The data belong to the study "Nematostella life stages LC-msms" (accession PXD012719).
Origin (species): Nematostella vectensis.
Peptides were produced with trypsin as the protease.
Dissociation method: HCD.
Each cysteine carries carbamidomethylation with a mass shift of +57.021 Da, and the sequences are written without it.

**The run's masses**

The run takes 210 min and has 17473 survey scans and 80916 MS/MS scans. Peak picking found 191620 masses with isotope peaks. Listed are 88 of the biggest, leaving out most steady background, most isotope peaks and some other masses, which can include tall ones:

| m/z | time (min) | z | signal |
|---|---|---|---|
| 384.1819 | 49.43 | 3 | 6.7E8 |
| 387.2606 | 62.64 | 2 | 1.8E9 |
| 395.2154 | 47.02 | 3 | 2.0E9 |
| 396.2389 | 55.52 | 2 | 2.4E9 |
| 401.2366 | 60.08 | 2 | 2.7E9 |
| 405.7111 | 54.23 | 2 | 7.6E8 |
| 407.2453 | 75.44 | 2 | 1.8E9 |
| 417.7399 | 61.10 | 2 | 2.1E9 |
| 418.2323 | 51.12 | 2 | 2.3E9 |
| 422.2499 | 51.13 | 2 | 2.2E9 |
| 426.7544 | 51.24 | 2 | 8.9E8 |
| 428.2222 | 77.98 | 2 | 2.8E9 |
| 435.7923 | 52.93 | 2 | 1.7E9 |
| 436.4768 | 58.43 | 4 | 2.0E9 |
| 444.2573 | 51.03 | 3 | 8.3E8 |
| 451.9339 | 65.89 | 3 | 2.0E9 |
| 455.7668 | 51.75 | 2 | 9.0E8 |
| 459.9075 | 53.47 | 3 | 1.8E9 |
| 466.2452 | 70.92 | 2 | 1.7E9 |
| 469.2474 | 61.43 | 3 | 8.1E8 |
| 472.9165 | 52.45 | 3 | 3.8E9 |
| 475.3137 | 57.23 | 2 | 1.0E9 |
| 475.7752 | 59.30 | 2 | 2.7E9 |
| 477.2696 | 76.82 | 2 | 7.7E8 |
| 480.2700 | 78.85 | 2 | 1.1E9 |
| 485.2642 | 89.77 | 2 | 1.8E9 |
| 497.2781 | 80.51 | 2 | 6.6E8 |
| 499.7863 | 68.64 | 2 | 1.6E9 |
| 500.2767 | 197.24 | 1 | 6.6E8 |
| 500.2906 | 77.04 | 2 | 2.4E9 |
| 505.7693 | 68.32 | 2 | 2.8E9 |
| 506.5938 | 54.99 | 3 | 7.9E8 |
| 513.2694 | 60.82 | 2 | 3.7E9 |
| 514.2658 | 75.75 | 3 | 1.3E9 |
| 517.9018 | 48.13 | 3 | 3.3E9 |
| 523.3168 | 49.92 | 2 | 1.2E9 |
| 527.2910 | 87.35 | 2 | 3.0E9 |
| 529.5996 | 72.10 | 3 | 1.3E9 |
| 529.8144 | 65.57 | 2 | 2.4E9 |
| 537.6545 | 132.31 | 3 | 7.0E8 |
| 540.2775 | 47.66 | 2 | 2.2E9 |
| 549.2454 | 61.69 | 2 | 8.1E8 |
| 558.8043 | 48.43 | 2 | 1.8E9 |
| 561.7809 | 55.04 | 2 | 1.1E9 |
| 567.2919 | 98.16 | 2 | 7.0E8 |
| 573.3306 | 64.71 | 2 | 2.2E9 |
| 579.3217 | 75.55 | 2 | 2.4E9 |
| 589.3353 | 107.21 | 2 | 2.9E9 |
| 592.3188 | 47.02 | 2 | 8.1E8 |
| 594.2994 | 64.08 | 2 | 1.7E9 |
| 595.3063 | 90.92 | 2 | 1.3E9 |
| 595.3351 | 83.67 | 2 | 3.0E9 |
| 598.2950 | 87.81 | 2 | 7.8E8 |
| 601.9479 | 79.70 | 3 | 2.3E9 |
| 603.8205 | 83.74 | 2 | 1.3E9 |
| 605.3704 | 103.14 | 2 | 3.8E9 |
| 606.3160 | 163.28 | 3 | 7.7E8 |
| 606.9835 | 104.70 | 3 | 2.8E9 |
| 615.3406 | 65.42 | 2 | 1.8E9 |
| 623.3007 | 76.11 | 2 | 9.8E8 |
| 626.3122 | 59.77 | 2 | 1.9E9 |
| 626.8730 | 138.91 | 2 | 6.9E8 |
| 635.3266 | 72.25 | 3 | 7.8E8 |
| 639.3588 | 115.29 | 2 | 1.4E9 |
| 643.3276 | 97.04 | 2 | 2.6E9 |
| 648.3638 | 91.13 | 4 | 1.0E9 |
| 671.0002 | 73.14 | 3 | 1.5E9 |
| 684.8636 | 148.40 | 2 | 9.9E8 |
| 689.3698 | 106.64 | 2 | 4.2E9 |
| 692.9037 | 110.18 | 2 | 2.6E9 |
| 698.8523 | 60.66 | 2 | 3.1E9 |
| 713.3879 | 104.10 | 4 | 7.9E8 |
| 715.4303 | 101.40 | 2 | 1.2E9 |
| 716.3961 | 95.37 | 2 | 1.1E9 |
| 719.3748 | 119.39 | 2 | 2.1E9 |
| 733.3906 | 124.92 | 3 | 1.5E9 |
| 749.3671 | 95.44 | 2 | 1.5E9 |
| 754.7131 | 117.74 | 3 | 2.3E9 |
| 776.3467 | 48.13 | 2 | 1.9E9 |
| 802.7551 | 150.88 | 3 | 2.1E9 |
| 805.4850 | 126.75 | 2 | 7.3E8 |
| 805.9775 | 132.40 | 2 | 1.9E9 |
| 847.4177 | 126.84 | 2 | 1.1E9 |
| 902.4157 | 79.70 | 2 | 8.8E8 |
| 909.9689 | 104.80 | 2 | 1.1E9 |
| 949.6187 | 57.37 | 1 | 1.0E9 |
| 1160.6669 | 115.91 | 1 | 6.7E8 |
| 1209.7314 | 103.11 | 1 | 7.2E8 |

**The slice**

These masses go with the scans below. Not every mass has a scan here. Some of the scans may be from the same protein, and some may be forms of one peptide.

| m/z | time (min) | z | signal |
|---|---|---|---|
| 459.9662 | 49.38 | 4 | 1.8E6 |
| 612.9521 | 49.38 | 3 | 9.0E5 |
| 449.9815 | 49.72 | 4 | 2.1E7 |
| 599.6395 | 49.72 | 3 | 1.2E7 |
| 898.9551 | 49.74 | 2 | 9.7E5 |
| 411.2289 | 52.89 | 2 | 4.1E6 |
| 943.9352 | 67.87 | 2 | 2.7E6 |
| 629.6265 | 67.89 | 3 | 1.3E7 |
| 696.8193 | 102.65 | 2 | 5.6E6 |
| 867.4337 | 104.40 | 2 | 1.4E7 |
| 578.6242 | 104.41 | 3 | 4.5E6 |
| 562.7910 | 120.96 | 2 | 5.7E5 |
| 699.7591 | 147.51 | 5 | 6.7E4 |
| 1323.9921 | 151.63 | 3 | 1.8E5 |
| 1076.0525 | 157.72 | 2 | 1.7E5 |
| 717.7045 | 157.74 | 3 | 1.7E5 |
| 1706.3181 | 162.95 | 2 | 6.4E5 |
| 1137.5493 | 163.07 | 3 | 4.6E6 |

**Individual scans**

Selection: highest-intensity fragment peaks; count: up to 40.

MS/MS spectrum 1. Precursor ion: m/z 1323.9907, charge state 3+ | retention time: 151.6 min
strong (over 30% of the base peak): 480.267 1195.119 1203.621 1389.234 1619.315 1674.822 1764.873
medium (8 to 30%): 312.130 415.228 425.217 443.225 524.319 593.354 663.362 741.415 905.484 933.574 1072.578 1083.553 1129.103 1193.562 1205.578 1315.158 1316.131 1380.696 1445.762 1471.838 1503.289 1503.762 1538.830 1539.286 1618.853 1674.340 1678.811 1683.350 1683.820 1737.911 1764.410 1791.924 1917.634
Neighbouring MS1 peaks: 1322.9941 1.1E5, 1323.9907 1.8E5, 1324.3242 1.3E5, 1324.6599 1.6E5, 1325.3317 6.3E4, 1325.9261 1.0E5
Assignment: SAGGGIYQCADIPFFEIGSVYHEYYLVNLLLPAHR
Estimated confidence: 90%
Source protein: Protein wntless (NEMVEDRAFT_v1g100430, A7S129)
Identified fragments:
312.130 b5-H2O
415.228 a6
425.217 b6-H2O
443.225 b6
480.267 y4
593.354 y5
933.574 y8
1072.578 y18²⁺
1129.103 y19²⁺
1380.696 y23-NH3²⁺
1389.234 y23²⁺
1445.762 y24²⁺
1471.838 y12
1503.289 y25²⁺
1538.830 y26²⁺
1674.340 y28-NH3²⁺
1737.911 y14
1764.410 y29²⁺

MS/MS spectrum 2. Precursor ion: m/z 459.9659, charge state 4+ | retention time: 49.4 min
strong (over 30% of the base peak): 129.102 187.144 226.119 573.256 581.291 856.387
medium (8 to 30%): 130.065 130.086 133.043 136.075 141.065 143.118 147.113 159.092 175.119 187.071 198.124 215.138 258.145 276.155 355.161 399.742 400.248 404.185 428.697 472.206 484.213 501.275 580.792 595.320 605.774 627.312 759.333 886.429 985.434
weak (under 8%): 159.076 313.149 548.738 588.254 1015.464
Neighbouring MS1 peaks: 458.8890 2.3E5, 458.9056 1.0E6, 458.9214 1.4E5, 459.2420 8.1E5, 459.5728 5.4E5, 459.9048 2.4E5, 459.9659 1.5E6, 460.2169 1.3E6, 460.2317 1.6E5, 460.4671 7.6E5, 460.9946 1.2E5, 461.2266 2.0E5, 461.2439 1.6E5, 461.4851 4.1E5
Assignment: ADKPSQPQEPWTCHR
Estimated confidence: 99%
Source protein: Protein wntless (NEMVEDRAFT_v1g100430, A7S129)
Identified fragments:
133.043 C(cam) immonium
159.076 a2
159.092 W immonium
175.119 y1
187.071 b2
313.149 int. PSQ
355.161 int. PQE
404.185 y9³⁺
428.697 y6²⁺
472.206 y3
484.213 y7-H2O²⁺
548.738 y8-NH3²⁺
573.256 y4
605.774 y9²⁺
627.312 b6
759.333 y5
856.387 y6
985.434 y7

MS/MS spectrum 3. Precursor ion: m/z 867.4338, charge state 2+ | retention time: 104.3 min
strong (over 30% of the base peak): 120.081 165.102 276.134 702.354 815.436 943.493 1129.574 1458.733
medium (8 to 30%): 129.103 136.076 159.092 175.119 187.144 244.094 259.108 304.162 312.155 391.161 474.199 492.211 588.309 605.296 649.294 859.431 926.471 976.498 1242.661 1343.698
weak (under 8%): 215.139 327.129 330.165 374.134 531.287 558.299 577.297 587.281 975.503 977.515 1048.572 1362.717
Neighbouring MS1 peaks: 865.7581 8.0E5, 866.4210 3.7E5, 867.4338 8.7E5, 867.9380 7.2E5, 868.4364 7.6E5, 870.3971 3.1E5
Assignment: FQDTLWQLNGNLER
Estimated confidence: 99%
Source protein: Bifunctional lysine-specific demethylase and histidyl-hydroxylase (NEMVEDRAFT_v1g230798, A7SRW5)
Identified fragments:
120.081 F immonium
159.092 W immonium
175.119 y1
187.144 int. TL-CO
215.139 int. TL
244.094 int. QD
259.108 b2-NH3
276.134 b2
304.162 y2
312.155 int. DTL-H2O
330.165 int. DTL
374.134 b3-NH3
391.161 b3
474.199 b4-H2O
492.211 b4
531.287 y4
577.297 a5
587.281 b5-H2O
588.309 y5
605.296 b5
702.354 y6
815.436 y7
926.471 y8-NH3
943.493 y8
1129.574 y9
1242.661 y10
1343.698 y11
1458.733 y12

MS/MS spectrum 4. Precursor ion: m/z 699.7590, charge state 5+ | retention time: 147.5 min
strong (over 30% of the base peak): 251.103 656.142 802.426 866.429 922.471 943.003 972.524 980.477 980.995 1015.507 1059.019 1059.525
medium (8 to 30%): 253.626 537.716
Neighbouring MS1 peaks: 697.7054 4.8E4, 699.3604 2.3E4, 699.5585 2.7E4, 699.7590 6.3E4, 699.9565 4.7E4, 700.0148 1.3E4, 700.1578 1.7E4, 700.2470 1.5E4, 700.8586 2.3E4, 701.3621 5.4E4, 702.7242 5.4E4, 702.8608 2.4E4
Assignment: LYSPLVELALDYSADLEEDSIGKPTHEFTLK at M+1
Estimated confidence: 60%
Source protein: Bifunctional lysine-specific demethylase and histidyl-hydroxylase (NEMVEDRAFT_v1g230798, A7SRW5), if the peptide is right
Identified fragments:
251.103 int. YS
802.426 b7
922.471 y16²⁺
972.524 y8
1015.507 y18²⁺
1059.019 y19²⁺
1059.525 y19²⁺ isotope

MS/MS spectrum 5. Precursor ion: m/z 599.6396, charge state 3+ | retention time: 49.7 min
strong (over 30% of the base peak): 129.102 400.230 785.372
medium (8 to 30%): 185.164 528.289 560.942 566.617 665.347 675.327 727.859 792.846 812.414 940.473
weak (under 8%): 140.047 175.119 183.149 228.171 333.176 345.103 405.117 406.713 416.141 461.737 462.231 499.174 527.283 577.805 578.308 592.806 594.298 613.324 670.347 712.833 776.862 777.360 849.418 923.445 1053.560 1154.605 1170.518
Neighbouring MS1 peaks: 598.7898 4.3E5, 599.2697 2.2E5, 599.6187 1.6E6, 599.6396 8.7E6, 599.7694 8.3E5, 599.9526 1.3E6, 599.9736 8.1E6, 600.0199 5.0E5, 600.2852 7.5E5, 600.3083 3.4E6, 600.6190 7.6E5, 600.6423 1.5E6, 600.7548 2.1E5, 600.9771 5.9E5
Assignment: VKDDNATIQFHQPQR
Estimated confidence: 99%
Source protein: Bifunctional lysine-specific demethylase and histidyl-hydroxylase (NEMVEDRAFT_v1g230798, A7SRW5)
Identified fragments:
175.119 y1
228.171 b2
333.176 y5²⁺
345.103 int. DDN
400.230 y3
406.713 y6²⁺
416.141 int. DDNA
462.231 y7-NH3²⁺
527.283 y8²⁺
528.289 y4
566.617 y14³⁺
577.805 y9²⁺
578.308 y9²⁺ isotope
613.324 y10²⁺
665.347 y5
670.347 y11²⁺
727.859 y12²⁺
776.862 y13-NH3²⁺
777.360 y13-NH3²⁺ isotope
785.372 y13²⁺
812.414 y6
849.418 y14²⁺
923.445 y7-NH3
940.473 y7
1053.560 y8
1154.605 y9

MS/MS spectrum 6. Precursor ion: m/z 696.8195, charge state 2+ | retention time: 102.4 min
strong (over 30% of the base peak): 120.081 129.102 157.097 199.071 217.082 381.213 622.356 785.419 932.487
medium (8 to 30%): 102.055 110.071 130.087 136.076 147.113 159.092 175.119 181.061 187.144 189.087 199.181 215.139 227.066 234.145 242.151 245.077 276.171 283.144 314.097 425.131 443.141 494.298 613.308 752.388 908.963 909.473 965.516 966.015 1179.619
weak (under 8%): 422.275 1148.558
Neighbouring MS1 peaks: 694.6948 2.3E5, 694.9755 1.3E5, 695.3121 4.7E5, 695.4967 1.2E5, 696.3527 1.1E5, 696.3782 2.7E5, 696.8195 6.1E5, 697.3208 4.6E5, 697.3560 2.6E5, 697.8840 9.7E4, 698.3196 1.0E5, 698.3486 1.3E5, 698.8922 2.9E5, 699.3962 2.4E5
Assignment: EDSEFYGALFSK
Estimated confidence: 99%
Source protein: Bifunctional lysine-specific demethylase and histidyl-hydroxylase (NEMVEDRAFT_v1g230798, A7SRW5)
Identified fragments:
102.055 a1
120.081 F immonium
129.102 y1-H2O
130.087 y1-NH3
136.076 Y immonium
147.113 y1
217.082 a2
227.066 b2-H2O
234.145 y2
242.151 int. GAL
245.077 b2
314.097 b3-H2O
381.213 y3
443.141 b4-H2O
494.298 y4
622.356 y6
785.419 y7
932.487 y8
1148.558 y10

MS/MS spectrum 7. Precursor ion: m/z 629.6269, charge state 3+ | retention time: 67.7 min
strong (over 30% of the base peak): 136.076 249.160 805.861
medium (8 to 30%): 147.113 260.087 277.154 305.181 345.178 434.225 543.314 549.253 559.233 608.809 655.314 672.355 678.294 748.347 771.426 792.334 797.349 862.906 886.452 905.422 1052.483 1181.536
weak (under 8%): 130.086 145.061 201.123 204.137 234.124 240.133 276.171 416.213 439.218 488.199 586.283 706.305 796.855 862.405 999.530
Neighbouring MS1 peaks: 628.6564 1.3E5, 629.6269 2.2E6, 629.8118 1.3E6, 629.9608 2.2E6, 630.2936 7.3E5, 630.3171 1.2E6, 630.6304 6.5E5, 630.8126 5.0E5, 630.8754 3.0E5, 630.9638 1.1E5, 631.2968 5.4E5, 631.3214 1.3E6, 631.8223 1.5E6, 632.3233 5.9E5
Assignment: YIDGEKEFLNEDEGTK
Estimated confidence: 99%
Source protein: Bifunctional lysine-specific demethylase and histidyl-hydroxylase (NEMVEDRAFT_v1g230798, A7SRW5)
Identified fragments:
130.086 y1-NH3
136.076 Y immonium
147.113 y1
249.160 a2
277.154 b2
305.181 y3
416.213 y4-H2O
434.225 y4
549.253 y5
655.314 y11²⁺
678.294 y6
748.347 y13²⁺
792.334 y7
796.855 y14-H2O²⁺
797.349 y14-NH3²⁺
805.861 y14²⁺
862.405 y15²⁺
862.906 y15²⁺ isotope
905.422 y8
1052.483 y9
1181.536 y10

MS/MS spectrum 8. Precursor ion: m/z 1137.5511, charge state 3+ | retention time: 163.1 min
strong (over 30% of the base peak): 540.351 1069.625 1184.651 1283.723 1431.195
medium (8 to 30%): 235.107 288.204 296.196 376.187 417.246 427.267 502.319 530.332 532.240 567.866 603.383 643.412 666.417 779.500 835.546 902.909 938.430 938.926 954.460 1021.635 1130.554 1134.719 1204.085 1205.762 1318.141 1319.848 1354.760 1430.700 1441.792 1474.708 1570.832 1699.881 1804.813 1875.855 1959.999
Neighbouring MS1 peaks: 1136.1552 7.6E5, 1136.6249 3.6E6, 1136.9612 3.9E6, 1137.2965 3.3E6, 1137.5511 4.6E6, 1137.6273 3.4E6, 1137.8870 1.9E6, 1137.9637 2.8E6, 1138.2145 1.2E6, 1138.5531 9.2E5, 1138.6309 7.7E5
Assignment: LDFSSPEN[Deamidated]LFASLIAPTSNKDFFENYWEK
Estimated confidence: 45%
Not ruled out: LDFSSPENLFASLIAPTSNKDFFENYWEK at M+1 (45%)
Either deamidation, or the instrument picked a heavier isotope.
Source protein: Bifunctional lysine-specific demethylase and histidyl-hydroxylase (NEMVEDRAFT_v1g230798, A7SRW5)
Identified fragments for the first candidate:
376.187 b3
532.240 b5-H2O
902.909 y14²⁺
938.430 y15²⁺
938.926 y15²⁺ isotope
1130.554 y19²⁺
1204.085 y20²⁺
1318.141 y22²⁺
1431.195 y24²⁺
1474.708 y25²⁺
1804.813 y14
1875.855 y15

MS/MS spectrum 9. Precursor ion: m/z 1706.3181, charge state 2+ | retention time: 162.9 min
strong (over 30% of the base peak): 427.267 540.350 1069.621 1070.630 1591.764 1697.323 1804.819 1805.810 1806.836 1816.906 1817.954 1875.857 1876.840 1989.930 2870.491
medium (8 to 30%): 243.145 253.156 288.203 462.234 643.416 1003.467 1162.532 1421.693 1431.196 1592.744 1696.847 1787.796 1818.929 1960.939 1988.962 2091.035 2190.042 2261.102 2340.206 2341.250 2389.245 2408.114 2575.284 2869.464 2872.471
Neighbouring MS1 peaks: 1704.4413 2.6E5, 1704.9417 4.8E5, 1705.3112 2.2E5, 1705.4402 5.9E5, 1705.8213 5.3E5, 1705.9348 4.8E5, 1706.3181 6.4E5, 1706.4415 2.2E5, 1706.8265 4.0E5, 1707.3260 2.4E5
Assignment: LDFSSPENLFASLIAPTSN[Deamidated]KDFFENYWEK at M+1
Estimated confidence: 85%
Source protein: Bifunctional lysine-specific demethylase and histidyl-hydroxylase (NEMVEDRAFT_v1g230798, A7SRW5)
Identified fragments:
462.234 y3
1003.467 b9
1162.532 y8
1421.693 b13
1431.196 y24²⁺
1591.764 y27²⁺
1697.323 parent-NH3²⁺
1787.796 y14-H2O
1805.810 y14
1876.840 y15
1988.962 b19-NH3
1989.930 y16
2190.042 y18
2261.102 y19
2408.114 y20

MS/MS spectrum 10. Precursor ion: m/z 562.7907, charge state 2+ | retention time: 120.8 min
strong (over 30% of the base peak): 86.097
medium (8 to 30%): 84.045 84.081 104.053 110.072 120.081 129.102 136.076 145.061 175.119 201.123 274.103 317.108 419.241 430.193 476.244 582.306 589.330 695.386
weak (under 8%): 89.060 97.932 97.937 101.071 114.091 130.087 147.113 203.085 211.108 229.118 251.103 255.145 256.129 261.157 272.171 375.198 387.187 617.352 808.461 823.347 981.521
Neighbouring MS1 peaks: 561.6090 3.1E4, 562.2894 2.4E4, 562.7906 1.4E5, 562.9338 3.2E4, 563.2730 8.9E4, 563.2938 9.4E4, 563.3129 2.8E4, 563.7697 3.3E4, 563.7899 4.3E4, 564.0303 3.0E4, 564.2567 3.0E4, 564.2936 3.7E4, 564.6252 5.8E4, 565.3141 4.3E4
Assignment: [Carbamyl]-TGDLLYFPR
Estimated confidence: 90%
Source protein: Bifunctional lysine-specific demethylase and histidyl-hydroxylase (NEMVEDRAFT_v1g230798, A7SRW5)
Identified fragments:
86.097 L/I immonium
120.081 F immonium
136.076 Y immonium
145.061 b1
175.119 y1
201.123 int. DL-CO
229.118 int. DL
255.145 y2-NH3
272.171 y2
317.108 b3
419.241 y3
430.193 b4
582.306 y4
695.386 y5
808.461 y6

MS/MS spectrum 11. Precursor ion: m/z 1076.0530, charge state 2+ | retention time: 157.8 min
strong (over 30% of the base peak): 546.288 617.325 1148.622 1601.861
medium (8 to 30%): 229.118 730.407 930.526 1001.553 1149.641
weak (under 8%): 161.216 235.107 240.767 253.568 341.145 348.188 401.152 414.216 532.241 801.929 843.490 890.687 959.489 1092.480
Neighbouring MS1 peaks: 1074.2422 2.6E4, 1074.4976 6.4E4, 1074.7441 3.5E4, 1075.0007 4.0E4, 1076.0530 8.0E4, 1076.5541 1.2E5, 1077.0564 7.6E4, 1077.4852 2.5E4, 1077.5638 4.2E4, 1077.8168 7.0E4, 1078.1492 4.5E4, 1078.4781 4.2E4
Assignment: LDFSSPENLFASLIAPTSNK
Estimated confidence: 99%
Source protein: Bifunctional lysine-specific demethylase and histidyl-hydroxylase (NEMVEDRAFT_v1g230798, A7SRW5)
Identified fragments:
229.118 b2
235.107 int. FS
341.145 int. PEN
348.188 y3
532.241 b5-H2O
546.288 y5
617.325 y6
730.407 y7
843.490 y8
930.526 y9
1001.553 y10
1148.622 y11
1601.861 y15

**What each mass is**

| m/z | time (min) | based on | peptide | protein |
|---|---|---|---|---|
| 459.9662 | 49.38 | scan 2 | ADKPSQPQEPWTCHR | Protein wntless (A7S129) |
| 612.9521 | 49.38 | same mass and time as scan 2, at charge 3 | ADKPSQPQEPWTCHR | Protein wntless (A7S129) |
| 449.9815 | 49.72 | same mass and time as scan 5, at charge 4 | VKDDNATIQFHQPQR | Bifunctional lysine-specific demethylase and histidyl-hydroxylase (A7SRW5) |
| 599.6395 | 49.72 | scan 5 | VKDDNATIQFHQPQR | Bifunctional lysine-specific demethylase and histidyl-hydroxylase (A7SRW5) |
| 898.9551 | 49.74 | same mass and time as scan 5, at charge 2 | VKDDNATIQFHQPQR | Bifunctional lysine-specific demethylase and histidyl-hydroxylase (A7SRW5) |
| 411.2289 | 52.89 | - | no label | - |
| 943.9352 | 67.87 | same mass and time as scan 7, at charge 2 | YIDGEKEFLNEDEGTK | Bifunctional lysine-specific demethylase and histidyl-hydroxylase (A7SRW5) |
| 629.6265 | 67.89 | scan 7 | YIDGEKEFLNEDEGTK | Bifunctional lysine-specific demethylase and histidyl-hydroxylase (A7SRW5) |
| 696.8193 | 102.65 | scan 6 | EDSEFYGALFSK | Bifunctional lysine-specific demethylase and histidyl-hydroxylase (A7SRW5) |
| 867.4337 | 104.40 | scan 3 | FQDTLWQLNGNLER | Bifunctional lysine-specific demethylase and histidyl-hydroxylase (A7SRW5) |
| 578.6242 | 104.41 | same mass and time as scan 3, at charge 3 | FQDTLWQLNGNLER | Bifunctional lysine-specific demethylase and histidyl-hydroxylase (A7SRW5) |
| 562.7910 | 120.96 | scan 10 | [Carbamyl]-TGDLLYFPR | Bifunctional lysine-specific demethylase and histidyl-hydroxylase (A7SRW5) |
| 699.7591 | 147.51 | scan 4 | LYSPLVELALDYSADLEEDSIGKPTHEFTLK at M+1 (uncertain) | Bifunctional lysine-specific demethylase and histidyl-hydroxylase (A7SRW5), if the peptide is right |
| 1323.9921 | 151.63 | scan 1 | SAGGGIYQCADIPFFEIGSVYHEYYLVNLLLPAHR | Protein wntless (A7S129) |
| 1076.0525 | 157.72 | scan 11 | LDFSSPENLFASLIAPTSNK | Bifunctional lysine-specific demethylase and histidyl-hydroxylase (A7SRW5) |
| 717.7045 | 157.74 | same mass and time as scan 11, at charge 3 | LDFSSPENLFASLIAPTSNK | Bifunctional lysine-specific demethylase and histidyl-hydroxylase (A7SRW5) |
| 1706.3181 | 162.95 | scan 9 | LDFSSPENLFASLIAPTSN[Deamidated]KDFFENYWEK at M+1 | Bifunctional lysine-specific demethylase and histidyl-hydroxylase (A7SRW5) |
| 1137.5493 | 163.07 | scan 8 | LDFSSPEN[Deamidated]LFASLIAPTSNKDFFENYWEK (uncertain) | Bifunctional lysine-specific demethylase and histidyl-hydroxylase (A7SRW5) |

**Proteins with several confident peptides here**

- Scans 1 and 2: 2 peptides of Protein wntless (NEMVEDRAFT_v1g100430, A7S129). These scans cover residues 51-65 and 164-198 of its 502 residues.
- Scans 3, 5, 6, 7, 8, 9, 10 and 11: 7 peptides of Bifunctional lysine-specific demethylase and histidyl-hydroxylase (NEMVEDRAFT_v1g230798, A7SRW5). These scans cover residues 39-67, 75-86, 109-124, 134-162 and 235-243 of its 269 residues. Scan 4 may belong here too.